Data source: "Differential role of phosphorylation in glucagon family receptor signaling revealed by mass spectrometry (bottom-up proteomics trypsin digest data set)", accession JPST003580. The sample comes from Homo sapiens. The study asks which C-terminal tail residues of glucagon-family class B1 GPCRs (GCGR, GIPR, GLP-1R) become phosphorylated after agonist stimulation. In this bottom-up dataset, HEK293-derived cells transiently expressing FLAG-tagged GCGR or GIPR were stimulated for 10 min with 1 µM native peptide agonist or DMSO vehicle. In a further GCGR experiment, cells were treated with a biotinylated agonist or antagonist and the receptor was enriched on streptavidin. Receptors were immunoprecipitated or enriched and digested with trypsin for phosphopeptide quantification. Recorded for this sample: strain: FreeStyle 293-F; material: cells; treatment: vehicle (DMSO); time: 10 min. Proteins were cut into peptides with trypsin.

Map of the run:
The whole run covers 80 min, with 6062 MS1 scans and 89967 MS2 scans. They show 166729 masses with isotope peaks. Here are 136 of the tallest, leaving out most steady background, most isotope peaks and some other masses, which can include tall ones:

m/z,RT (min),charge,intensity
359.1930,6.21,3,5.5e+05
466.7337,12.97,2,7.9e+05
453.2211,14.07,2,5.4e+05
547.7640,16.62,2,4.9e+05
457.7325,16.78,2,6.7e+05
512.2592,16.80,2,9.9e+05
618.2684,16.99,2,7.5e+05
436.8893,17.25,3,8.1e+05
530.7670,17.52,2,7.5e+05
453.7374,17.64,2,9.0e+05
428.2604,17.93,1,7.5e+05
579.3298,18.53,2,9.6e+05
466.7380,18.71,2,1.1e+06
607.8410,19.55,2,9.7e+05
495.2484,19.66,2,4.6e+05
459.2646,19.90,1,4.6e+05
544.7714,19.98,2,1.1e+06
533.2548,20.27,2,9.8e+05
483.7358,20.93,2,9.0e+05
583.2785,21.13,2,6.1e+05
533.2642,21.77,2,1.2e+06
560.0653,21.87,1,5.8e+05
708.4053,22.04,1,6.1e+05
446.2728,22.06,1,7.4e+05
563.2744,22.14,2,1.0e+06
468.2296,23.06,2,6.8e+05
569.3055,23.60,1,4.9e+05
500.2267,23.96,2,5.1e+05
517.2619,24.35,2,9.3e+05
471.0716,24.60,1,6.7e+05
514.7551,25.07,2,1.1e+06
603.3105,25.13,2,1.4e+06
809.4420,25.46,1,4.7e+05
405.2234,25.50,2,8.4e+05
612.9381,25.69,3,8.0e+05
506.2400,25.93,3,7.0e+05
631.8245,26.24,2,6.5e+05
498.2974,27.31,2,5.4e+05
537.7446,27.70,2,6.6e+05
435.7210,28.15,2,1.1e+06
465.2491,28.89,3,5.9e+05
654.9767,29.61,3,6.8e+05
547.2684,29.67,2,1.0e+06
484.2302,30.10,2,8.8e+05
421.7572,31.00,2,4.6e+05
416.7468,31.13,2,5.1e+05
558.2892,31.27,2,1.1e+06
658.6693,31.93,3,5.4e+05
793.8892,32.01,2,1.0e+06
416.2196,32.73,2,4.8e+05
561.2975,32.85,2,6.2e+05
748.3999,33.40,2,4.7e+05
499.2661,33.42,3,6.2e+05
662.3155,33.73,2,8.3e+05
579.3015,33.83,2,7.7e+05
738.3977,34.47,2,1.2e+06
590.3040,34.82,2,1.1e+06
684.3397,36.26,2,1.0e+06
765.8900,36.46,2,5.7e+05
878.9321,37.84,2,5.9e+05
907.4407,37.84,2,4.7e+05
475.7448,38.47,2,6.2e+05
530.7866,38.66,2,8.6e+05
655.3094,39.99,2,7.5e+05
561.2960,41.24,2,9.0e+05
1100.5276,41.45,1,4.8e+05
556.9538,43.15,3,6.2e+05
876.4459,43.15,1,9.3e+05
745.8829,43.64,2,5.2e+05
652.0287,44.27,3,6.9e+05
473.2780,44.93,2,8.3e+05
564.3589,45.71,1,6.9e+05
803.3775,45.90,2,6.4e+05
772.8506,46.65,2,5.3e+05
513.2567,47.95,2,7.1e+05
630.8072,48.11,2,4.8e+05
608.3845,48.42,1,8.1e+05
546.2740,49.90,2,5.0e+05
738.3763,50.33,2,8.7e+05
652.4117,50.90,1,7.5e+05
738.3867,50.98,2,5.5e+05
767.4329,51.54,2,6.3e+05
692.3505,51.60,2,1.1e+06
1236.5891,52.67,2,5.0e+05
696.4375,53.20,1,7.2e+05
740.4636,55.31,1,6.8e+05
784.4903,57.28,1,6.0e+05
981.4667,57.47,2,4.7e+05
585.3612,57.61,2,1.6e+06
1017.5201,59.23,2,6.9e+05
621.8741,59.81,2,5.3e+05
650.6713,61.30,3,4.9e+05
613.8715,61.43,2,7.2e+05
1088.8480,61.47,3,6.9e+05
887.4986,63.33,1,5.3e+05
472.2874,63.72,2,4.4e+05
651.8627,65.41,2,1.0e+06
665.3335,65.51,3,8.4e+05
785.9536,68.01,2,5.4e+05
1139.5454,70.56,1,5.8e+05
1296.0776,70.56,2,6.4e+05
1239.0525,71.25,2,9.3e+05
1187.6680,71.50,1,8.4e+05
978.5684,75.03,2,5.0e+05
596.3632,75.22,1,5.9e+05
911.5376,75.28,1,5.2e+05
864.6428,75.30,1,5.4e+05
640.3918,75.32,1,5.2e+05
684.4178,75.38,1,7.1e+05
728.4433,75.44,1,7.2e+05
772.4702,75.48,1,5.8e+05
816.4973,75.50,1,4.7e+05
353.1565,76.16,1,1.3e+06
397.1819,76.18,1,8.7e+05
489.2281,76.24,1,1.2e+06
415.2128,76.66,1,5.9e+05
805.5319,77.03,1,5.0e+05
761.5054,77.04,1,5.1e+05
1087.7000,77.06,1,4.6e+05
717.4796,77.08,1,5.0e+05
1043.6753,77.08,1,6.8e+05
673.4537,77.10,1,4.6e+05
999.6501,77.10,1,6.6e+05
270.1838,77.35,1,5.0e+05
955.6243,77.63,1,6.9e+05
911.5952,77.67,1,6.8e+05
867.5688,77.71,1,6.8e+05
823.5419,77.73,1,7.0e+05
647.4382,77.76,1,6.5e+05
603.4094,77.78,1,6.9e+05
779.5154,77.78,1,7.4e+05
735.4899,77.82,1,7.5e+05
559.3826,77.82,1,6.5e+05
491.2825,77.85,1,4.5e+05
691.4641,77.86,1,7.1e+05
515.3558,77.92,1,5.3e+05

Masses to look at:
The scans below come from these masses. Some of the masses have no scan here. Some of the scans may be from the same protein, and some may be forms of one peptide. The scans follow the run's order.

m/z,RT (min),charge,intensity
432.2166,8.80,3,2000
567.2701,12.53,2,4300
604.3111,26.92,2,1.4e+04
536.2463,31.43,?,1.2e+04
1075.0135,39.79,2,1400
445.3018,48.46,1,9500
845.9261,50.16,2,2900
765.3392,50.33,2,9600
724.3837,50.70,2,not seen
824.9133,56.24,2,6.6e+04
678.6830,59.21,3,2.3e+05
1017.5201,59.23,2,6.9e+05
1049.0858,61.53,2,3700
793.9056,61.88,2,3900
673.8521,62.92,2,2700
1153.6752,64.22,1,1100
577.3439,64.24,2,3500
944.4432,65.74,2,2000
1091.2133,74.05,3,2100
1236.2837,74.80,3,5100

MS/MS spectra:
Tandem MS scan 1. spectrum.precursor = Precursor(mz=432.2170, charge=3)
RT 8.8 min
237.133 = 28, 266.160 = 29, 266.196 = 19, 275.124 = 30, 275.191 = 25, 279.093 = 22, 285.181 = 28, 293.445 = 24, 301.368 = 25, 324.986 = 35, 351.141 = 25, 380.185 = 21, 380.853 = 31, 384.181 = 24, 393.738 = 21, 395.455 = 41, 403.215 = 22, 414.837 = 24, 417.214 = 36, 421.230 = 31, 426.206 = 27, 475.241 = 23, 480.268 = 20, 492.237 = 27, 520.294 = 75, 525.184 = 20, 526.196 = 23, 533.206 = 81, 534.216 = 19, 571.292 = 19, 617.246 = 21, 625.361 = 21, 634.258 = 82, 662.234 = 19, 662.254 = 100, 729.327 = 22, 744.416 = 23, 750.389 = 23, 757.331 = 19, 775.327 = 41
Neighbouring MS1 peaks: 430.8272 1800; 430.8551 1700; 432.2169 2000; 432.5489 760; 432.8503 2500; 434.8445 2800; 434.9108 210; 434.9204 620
Peak assignments: y3 = 421.230; y4 = 520.294; b2 = 275.124; b4 = 533.206; b5 = 662.254; b6 = 775.327; y2-H2O = 266.160; y3-H2O = 403.215; y6-H2O = 744.416; b6-H2O = 757.331; a5 = 634.258; parent-H2O(3+) = 426.206
Potential peptides:
  HHEEEIVHHK: 99%

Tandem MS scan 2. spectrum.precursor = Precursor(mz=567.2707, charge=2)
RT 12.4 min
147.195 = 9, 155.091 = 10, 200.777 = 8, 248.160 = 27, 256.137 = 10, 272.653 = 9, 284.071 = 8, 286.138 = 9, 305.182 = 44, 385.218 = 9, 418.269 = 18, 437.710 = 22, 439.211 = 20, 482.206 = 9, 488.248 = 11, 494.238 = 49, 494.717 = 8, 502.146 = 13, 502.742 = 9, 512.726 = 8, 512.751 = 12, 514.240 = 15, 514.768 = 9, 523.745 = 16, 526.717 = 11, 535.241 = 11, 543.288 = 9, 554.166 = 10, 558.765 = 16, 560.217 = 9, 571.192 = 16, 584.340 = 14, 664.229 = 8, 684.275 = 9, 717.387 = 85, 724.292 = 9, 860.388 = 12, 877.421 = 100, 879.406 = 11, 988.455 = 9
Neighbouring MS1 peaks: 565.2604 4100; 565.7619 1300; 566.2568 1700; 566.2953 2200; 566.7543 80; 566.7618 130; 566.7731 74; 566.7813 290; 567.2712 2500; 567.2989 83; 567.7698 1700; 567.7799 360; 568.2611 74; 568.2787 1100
Peak assignments: y2 = 248.160; y3 = 305.182; y4 = 418.269; y7 = 717.387; y8 = 877.421; y8(2+) = 439.211; y8-NH3 = 860.388; y9-NH3 = 988.455; y9-H2O(2+) = 494.238; b6-NH3 = 571.192; parent-NH3(2+) = 558.765
Potential peptides:
  AGQC(+57.02)GNQIGTK: 99%

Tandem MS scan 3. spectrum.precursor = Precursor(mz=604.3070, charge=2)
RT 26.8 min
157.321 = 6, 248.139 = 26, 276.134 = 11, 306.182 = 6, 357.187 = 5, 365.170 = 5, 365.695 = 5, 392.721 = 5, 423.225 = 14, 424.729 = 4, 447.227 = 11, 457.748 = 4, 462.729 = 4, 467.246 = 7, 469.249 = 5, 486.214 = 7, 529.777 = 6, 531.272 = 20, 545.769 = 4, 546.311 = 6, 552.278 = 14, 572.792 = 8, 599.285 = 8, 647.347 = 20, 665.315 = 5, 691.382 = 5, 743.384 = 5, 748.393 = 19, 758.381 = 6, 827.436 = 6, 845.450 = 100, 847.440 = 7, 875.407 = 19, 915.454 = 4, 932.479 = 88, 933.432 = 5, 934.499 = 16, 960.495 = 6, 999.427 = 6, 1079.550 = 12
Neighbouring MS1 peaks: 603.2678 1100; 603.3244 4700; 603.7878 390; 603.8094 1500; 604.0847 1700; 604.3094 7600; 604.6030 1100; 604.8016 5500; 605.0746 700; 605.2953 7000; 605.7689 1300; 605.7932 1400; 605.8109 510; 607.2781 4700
Peak assignments: y4 = 447.227; y6 = 647.347; y7 = 748.393; y8 = 845.450; y8(2+) = 423.225; y9 = 932.479; y10 = 1079.550; b2 = 276.134; y7-H2O(2+) = 365.695; y8-H2O = 827.436; y9-NH3 = 915.454; y10-H2O(2+) = 531.272; a2 = 248.139
Potential peptides:
  (+57.02)-AFSPTTVNTGR: 85%

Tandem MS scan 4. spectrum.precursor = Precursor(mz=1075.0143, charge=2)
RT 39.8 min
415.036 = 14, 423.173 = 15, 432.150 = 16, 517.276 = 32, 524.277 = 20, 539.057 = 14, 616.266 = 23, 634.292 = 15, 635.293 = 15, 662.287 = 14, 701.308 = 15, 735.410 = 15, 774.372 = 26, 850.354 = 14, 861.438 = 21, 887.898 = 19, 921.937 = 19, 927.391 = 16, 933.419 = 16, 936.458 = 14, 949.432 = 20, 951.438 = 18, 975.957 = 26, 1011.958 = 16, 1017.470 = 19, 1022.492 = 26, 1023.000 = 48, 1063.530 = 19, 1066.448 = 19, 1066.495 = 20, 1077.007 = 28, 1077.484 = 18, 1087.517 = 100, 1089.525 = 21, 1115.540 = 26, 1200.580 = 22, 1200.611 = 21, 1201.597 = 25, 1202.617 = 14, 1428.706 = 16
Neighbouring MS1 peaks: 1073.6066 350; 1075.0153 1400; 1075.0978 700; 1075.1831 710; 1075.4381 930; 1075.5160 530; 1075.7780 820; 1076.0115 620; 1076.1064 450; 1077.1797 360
Peak assignments: y4 = 517.276; y7 = 774.372; y10 = 1087.517; y11 = 1200.611; y13 = 1428.706; b7 = 634.292; b9 = 850.354; b10 = 949.432; b7-H2O = 616.266; b12-H2O = 1115.540; parent-NH3(2+) = 1066.495
Potential peptides:
  TVTGSGMSEVIANQGAENVER: 90%

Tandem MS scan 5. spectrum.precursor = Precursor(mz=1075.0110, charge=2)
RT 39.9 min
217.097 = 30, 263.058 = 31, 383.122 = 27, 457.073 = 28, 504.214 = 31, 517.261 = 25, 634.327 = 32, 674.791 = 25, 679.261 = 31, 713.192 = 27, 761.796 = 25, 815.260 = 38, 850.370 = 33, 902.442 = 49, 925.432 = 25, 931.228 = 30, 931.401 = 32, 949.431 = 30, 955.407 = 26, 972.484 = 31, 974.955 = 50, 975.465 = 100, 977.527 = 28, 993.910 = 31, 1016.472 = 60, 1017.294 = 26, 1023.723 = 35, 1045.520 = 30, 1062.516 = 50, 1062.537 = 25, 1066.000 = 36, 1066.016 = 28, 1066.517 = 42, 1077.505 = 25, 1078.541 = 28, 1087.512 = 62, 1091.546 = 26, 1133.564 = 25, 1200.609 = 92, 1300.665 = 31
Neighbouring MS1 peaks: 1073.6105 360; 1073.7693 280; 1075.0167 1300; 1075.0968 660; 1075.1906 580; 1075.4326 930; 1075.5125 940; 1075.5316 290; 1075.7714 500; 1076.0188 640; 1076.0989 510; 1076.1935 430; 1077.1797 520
The same precursor as scan 4 and at about the same time. The peaks in common include that scan's b9, b10, y10 and y11.
Peak assignments: y8 = 902.442; y9 = 1016.472; y10 = 1087.512; y11 = 1200.609; y19(2+) = 974.955; b9 = 850.370; b10 = 949.431; b11 = 1062.516; b12 = 1133.564; b10-H2O = 931.401; parent-H2O(2+) = 1066.016; parent-NH3(2+) = 1066.517
Potential peptides:
  TVTGSGMSEVIANQGAENVER: 75%

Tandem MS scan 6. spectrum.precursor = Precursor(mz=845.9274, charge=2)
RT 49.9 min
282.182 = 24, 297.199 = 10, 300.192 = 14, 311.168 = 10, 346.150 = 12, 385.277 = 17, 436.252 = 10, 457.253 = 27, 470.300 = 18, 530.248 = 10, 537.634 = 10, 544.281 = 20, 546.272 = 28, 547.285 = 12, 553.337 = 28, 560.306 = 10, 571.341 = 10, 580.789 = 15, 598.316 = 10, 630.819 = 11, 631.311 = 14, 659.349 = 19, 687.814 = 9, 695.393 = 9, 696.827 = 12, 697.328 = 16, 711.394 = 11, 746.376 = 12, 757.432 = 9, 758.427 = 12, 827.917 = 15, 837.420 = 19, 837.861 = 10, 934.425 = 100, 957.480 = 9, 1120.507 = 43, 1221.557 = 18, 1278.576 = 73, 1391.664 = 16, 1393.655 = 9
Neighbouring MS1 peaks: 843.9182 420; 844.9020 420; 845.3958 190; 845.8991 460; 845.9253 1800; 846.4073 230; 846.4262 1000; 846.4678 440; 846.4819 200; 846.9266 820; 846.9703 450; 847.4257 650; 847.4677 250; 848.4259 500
Peak assignments: y5 = 457.253; y6 = 544.281; y7 = 631.311; y10 = 934.425; y11 = 1120.507; y12 = 1221.557; y13 = 1278.576; y14 = 1391.664; b3 = 300.192; b5 = 470.300; b6 = 571.341; b7 = 757.432; y14-NH3(2+) = 687.814; b3-H2O = 282.182; b6-H2O = 553.337; parent-NH3(2+) = 837.420
Potential peptides:
  VSLLGTWSDTSSGGPAR: 99%

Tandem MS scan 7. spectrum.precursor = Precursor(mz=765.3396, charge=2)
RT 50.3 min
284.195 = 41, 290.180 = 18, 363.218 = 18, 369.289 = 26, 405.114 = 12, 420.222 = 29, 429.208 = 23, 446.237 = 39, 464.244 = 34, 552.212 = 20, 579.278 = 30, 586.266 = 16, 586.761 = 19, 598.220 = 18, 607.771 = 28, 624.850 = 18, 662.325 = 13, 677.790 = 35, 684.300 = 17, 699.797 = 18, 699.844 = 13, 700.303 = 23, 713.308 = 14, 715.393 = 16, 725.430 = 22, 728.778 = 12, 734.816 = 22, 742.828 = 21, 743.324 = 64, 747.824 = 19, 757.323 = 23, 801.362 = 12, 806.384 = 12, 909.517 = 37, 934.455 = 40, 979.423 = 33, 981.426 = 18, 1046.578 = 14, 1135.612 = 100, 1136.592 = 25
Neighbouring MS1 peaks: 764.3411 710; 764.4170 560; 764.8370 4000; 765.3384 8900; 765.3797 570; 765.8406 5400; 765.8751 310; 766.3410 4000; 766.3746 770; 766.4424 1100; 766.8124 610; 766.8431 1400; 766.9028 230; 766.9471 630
Peak assignments: y8 = 979.423; b4 = 420.222; y7-H2O = 801.362
Potential peptides:
  YGKAQ(+0.98)C(+57.02)EDDLAEK selected as M+2: 40%
  YGKAQC(+57.02)EDDLAEK selected as M+3: 10%

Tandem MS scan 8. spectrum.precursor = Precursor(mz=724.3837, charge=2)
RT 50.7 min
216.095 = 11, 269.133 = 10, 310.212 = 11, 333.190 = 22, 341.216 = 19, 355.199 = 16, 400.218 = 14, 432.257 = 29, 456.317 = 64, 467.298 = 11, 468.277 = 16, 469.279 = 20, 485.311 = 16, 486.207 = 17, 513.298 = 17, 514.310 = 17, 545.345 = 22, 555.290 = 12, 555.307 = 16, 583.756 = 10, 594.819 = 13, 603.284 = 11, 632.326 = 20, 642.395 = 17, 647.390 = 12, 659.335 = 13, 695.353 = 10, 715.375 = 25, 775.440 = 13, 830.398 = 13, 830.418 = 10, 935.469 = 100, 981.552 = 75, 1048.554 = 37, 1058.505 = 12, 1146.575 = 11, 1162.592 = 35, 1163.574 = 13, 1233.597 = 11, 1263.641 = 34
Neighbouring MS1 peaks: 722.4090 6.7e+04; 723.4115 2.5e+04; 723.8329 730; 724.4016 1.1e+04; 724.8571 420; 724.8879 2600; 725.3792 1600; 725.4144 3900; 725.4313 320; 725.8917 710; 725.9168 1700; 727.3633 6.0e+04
Peak assignments: y2 = 333.190; y3 = 432.257; y4 = 545.345; y6 = 775.440; y7 = 935.469; y8 = 1048.554; y9 = 1162.592; y10 = 1263.641; y10(2+) = 632.326; b4 = 400.218; b5 = 513.298; y11-NH3(2+) = 659.335; a5 = 485.311; parent-H2O(2+) = 715.375
Potential peptides:
  IATNIC(+57.02)ETIVWK: 99%

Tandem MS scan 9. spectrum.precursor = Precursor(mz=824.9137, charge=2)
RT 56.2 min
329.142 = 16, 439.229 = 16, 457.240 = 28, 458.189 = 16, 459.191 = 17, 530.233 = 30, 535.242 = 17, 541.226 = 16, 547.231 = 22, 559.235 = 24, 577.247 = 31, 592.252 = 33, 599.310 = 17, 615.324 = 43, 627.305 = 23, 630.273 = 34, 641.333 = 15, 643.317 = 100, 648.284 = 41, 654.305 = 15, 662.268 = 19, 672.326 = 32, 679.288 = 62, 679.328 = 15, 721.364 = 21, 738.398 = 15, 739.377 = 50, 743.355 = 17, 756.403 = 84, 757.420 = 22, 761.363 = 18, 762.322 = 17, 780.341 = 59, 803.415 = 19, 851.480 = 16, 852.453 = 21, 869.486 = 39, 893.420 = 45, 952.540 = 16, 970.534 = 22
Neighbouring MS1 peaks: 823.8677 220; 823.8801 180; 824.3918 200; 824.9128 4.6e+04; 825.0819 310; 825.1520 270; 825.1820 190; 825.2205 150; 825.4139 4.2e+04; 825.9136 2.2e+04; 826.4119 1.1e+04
Peak assignments: y6 = 592.252; y7 = 679.288; y8 = 780.341; y9 = 893.420; b4 = 457.240; b5 = 643.317; b6 = 756.403; b7 = 869.486; b8 = 970.534; y7-NH3 = 662.268; y8-H2O = 762.322; b4-H2O = 439.229; b6-H2O = 738.398; b6-NH3 = 739.377; b7-H2O = 851.480; b7-NH3 = 852.453; a5 = 615.324; internal NTQW = 530.233
Potential peptides:
  INTQWLLTSGTTEAN: 99%

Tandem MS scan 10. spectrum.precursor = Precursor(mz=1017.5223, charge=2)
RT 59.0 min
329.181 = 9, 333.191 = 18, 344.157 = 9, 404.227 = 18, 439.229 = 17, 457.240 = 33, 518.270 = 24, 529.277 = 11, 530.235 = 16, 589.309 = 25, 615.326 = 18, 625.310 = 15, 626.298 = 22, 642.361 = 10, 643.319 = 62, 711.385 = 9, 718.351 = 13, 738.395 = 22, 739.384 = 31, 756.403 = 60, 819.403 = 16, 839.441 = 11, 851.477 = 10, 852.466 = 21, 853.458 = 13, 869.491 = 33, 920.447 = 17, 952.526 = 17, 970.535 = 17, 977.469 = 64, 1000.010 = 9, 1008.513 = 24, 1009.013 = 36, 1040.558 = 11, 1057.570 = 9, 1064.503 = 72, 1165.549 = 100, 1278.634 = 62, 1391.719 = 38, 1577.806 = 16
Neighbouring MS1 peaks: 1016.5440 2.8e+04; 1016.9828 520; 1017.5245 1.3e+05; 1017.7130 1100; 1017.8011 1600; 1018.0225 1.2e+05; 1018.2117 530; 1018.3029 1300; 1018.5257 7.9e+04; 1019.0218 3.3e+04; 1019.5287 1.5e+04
Relative to scan 9, the neutral mass is about 385.22 Da heavier. The peaks in common include that scan's b4, b5, b6, b7 and b8. Moved by the same mass: scan 9's y6 to 977.469 (y9 here), y7 to 1064.503 (y10 here), y8 to 1165.549 (y11 here), y9 to 1278.634 (y12 here).
Peak assignments: y2 = 333.191; y3 = 404.227; y4 = 518.270; y5 = 589.309; y6 = 718.351; y7 = 819.403; y8 = 920.447; y9 = 977.469; y10 = 1064.503; y11 = 1165.549; y12 = 1278.634; y13 = 1391.719; y14 = 1577.806; b3 = 329.181; b4 = 457.240; b5 = 643.319; b6 = 756.403; b7 = 869.491; b8 = 970.535; b9 = 1057.570; b4-H2O = 439.229; b5-H2O = 625.310; b5-NH3 = 626.298; b6-H2O = 738.395; b6-NH3 = 739.384; b7-H2O = 851.477; b7-NH3 = 852.466; b8-H2O = 952.526; a5 = 615.326; parent-H2O(2+) = 1008.513; parent-NH3(2+) = 1009.013; internal NTQ = 344.157; internal TQWL = 529.277; internal NTQW = 530.235
Potential peptides:
  INTQWLLTSGTTEANAWK: 99%

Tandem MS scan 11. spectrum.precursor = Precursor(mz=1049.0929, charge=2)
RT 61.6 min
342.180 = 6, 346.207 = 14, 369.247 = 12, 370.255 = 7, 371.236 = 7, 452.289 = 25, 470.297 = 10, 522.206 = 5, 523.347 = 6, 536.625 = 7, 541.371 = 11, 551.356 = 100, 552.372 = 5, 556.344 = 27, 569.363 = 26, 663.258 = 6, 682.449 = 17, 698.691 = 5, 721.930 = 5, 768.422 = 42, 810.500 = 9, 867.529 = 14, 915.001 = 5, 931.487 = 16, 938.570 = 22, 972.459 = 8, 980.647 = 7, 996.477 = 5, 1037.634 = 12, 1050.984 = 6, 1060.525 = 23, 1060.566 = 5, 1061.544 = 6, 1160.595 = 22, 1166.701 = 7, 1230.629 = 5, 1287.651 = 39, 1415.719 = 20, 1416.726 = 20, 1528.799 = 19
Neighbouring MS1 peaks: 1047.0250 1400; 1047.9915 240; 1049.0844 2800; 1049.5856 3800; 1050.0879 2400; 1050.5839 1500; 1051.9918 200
Peak assignments: y3 = 346.207; y5 = 556.344; y7 = 768.422; y8 = 931.487; y9 = 1060.525; y11 = 1230.629; y12 = 1287.651; y13 = 1415.719; y14 = 1528.799; b3 = 369.247; b4 = 470.297; b5 = 569.363; b6 = 682.449; b7 = 810.500; b8 = 867.529; b9 = 938.570; b10 = 1037.634; b4-H2O = 452.289; b5-H2O = 551.356; a5 = 541.371; y13+i = 1416.726
Potential peptides:
  (+57.02)-VLVTVIQGAVEYPDPIAQK: 75%

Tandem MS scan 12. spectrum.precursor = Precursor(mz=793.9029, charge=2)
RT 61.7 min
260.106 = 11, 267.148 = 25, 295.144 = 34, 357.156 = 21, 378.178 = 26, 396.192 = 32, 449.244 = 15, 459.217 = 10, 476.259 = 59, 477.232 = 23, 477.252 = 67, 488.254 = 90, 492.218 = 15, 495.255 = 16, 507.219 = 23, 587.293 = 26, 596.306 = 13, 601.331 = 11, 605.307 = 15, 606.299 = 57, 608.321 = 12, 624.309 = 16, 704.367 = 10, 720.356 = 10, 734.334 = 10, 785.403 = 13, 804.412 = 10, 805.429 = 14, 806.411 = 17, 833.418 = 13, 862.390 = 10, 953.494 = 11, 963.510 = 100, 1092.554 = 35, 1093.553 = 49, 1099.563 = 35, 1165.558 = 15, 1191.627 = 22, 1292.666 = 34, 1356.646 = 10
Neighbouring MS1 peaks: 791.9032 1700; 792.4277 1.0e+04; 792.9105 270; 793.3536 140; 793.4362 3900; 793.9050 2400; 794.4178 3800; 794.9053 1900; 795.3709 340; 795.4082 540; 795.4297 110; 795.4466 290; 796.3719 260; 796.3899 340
Peak assignments: y4 = 488.254; y5 = 601.331; y8 = 963.510; y9 = 1092.554; y10 = 1191.627; y10(2+) = 596.306; y11 = 1292.666; b2 = 295.144; b3 = 396.192; b4 = 495.255; b5 = 624.309; b9 = 1099.563; b11 = 1356.646; b3-H2O = 378.178; b4-H2O = 477.252; b5-H2O = 606.299; a2 = 267.148; parent-NH3(2+) = 785.403; internal C(+57.02)V = 260.106; internal PQHI = 476.259; internal FTVE = 477.232; internal EPQH = 492.218
Potential peptides:
  FFTVEPQHIPC(+57.02)VL: 99%

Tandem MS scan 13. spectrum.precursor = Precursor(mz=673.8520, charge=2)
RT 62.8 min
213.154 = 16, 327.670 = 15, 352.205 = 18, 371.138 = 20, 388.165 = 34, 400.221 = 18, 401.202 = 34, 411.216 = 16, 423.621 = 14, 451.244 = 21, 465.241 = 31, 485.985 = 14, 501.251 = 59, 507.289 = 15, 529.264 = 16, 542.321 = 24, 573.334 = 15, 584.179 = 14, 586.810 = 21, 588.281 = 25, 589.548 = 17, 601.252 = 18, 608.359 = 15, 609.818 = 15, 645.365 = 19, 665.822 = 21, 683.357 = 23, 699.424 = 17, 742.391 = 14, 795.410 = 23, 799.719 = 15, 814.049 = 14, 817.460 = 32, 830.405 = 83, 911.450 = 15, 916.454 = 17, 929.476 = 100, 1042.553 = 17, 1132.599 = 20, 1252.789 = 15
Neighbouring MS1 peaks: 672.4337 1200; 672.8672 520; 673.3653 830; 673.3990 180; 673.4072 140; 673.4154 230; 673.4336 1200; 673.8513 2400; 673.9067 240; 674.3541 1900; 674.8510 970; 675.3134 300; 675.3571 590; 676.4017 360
Peak assignments: y6 = 645.365; b5 = 542.321; b7 = 830.405; b8 = 929.476; b9 = 1042.553; y4-H2O = 400.221; y4-NH3 = 401.202; b4-H2O = 411.216; b8-H2O = 911.450; internal C(+57.02)QV = 388.165; internal LC(+57.02)QV = 501.251
Potential peptides:
  LVESLC(+57.02)QVLQSA: 80%

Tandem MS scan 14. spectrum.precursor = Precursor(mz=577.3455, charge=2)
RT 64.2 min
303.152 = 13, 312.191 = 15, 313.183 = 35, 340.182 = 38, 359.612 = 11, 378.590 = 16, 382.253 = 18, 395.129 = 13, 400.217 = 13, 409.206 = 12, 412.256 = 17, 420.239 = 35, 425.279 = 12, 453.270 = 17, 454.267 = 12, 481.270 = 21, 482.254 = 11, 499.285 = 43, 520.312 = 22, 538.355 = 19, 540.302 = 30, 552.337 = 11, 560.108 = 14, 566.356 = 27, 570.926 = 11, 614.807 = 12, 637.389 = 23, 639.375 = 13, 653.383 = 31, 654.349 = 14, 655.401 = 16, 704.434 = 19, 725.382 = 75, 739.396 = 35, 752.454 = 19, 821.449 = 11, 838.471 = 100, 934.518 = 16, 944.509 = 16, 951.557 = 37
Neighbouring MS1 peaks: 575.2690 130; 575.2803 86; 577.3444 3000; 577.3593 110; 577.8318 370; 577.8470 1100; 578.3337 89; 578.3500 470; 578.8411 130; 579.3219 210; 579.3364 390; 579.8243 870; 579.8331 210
Peak assignments: y6 = 655.401; b3 = 313.183; b4 = 412.256; b5 = 499.285; b7 = 725.382; b8 = 838.471; b9 = 951.557; y6-H2O = 637.389; b5-H2O = 481.270; b5-NH3 = 482.254; b8-NH3 = 821.449; b9-NH3 = 934.518; internal PELL = 453.270; internal PELLL = 566.356
Potential peptides:
  LAQVSPELLLA: 99%

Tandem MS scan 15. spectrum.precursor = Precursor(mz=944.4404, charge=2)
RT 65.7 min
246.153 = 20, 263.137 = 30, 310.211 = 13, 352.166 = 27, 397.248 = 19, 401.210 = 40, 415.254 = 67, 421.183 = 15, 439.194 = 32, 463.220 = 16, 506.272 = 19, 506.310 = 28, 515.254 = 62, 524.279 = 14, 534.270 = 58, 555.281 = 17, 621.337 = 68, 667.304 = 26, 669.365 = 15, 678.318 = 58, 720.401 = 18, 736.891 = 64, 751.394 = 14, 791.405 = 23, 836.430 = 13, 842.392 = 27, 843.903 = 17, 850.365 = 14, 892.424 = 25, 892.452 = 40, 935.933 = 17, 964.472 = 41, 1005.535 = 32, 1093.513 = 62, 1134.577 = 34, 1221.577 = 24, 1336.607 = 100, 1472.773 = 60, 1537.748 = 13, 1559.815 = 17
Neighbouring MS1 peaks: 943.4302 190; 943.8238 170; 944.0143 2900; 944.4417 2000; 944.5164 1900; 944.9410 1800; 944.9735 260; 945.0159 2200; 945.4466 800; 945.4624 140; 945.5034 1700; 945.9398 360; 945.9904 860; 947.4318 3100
Peak assignments: y2 = 246.153; y4 = 506.310; y5 = 621.337; y6 = 720.401; y8 = 964.472; y9 = 1093.513; y10 = 1221.577; y11 = 1336.607; y14(2+) = 842.392; b3 = 352.166; b4 = 439.194; b6 = 667.304; b4-H2O = 421.183; b5-H2O = 534.270; parent-NH3(2+) = 935.933; internal FSID = 463.220
Potential peptides:
  GFFSIDQEEDVDFLAR: 99%

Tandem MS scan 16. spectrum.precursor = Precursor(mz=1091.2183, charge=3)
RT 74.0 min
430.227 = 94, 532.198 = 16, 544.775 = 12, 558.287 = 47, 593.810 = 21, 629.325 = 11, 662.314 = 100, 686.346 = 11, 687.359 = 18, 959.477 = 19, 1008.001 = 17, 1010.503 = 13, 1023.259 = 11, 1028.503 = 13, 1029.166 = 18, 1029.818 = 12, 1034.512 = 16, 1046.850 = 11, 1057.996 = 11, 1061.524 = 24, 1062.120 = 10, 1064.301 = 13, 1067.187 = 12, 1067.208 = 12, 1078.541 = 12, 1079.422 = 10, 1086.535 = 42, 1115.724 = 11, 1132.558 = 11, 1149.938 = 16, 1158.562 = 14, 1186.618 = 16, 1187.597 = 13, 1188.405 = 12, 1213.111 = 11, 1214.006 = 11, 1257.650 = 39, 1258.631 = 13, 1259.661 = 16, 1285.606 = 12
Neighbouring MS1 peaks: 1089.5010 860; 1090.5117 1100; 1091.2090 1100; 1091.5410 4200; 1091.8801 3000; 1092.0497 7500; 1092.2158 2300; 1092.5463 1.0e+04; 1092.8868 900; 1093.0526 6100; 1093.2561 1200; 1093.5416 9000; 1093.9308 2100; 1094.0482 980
Peak assignments: y4 = 430.227; y5 = 558.287; y6 = 686.346; y10 = 1158.562; y17(2+) = 1008.001; b5 = 662.314; b8 = 959.477; b10 = 1186.618; b11 = 1257.650; y18-H2O(2+) = 1034.512; b4-NH3 = 532.198
Potential peptides:
  QQEYLPSLQVAPEIIQEFC(+57.02)QALQQPDAK: 90%

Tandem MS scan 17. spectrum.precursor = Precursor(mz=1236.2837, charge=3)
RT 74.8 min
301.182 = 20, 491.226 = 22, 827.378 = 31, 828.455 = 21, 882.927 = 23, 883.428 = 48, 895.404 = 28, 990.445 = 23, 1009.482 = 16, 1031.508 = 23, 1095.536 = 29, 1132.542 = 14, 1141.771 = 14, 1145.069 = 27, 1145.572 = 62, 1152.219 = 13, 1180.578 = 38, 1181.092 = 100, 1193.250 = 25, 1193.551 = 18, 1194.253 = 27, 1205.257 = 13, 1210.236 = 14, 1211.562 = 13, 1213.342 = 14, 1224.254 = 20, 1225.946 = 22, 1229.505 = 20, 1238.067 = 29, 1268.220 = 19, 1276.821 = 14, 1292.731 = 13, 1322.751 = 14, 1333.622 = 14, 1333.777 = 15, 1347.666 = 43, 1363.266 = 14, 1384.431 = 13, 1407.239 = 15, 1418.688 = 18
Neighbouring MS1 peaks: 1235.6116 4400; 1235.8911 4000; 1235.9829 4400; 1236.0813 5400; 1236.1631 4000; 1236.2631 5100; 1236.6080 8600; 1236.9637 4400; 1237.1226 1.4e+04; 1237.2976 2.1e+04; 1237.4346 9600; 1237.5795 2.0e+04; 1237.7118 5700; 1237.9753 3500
Peak assignments: y4 = 491.226; y7 = 895.404; y11 = 1347.666; y12 = 1418.688; b7 = 827.378; b8 = 990.445; b14(2+) = 882.927; b17(2+) = 1031.508; b18(2+) = 1095.536; b19(2+) = 1145.069; b20(2+) = 1180.578; b14(2+)+i = 883.428; b19(2+)+i = 1145.572
Potential peptides:
  RGPEC(+57.02)VQYLQQEYLPSLQVAPEIIQEFC(+57.02)QAL: 90%

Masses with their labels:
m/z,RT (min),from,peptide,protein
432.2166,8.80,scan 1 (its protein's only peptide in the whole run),HHEEEIVHHK,ATP5IF1 (rests on one peptide)
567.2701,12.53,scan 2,AGQC(+57.02)GNQIGTK,TUBB6
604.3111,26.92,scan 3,(+57.02)-AFSPTTVNTGR,SEC61A1
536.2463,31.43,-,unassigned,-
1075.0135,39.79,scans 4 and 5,TVTGSGMSEVIANQGAENVER,XPOT
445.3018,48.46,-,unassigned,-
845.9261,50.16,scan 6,VSLLGTWSDTSSGGPAR,SEC61A1
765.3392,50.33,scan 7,YGKAQ(+0.98)C(+57.02)EDDLAEK selected as M+2 (only a guess),"ASPH, if the peptide is right"
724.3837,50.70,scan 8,IATNIC(+57.02)ETIVWK,SEC61A1 (or a close relative)
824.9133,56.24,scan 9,INTQWLLTSGTTEAN,"Streptavidin (P22629) of Streptomyces avidinii, a contaminant"
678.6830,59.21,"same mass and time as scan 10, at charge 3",INTQWLLTSGTTEANAWK,"Streptavidin (P22629) of Streptomyces avidinii, a contaminant"
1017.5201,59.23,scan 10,INTQWLLTSGTTEANAWK,"Streptavidin (P22629) of Streptomyces avidinii, a contaminant"
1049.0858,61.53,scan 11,(+57.02)-VLVTVIQGAVEYPDPIAQK (uncertain),"XPOT, if the peptide is right"
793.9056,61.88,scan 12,FFTVEPQHIPC(+57.02)VL,XPOT
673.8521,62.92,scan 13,LVESLC(+57.02)QVLQSA (uncertain),"XPOT, if the peptide is right"
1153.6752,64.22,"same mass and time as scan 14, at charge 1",LAQVSPELLLA,XPOT
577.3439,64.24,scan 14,LAQVSPELLLA,XPOT
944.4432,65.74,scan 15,GFFSIDQEEDVDFLAR,XPOT
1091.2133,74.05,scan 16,QQEYLPSLQVAPEIIQEFC(+57.02)QALQQPDAK,XPOT
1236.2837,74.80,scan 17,RGPEC(+57.02)VQYLQQEYLPSLQVAPEIIQEFC(+57.02)QAL,XPOT

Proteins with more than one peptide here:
- Scans 3, 6 and 8: 3 peptides of Protein transport protein Sec61 subunit alpha isoform 1 (SEC61A1, P61619). These scans cover residues 183-205 and 318-334 of its 476 residues. 1 of the peptides could also come from a close relative.
- Scans 4, 12, 14, 15, 16 and 17: 6 peptides of Exportin-T (XPOT, O43592). These scans cover residues 275-290, 415-425, 512-524, 804-824 and 911-947 of its 962 residues. Scans 5, 11 and 13 may belong here too.
- Scans 9 and 10: 2 peptides of Streptavidin (P22629, Streptomyces avidinii), a common contaminant. These scans cover residues 128-145 of its 183 residues.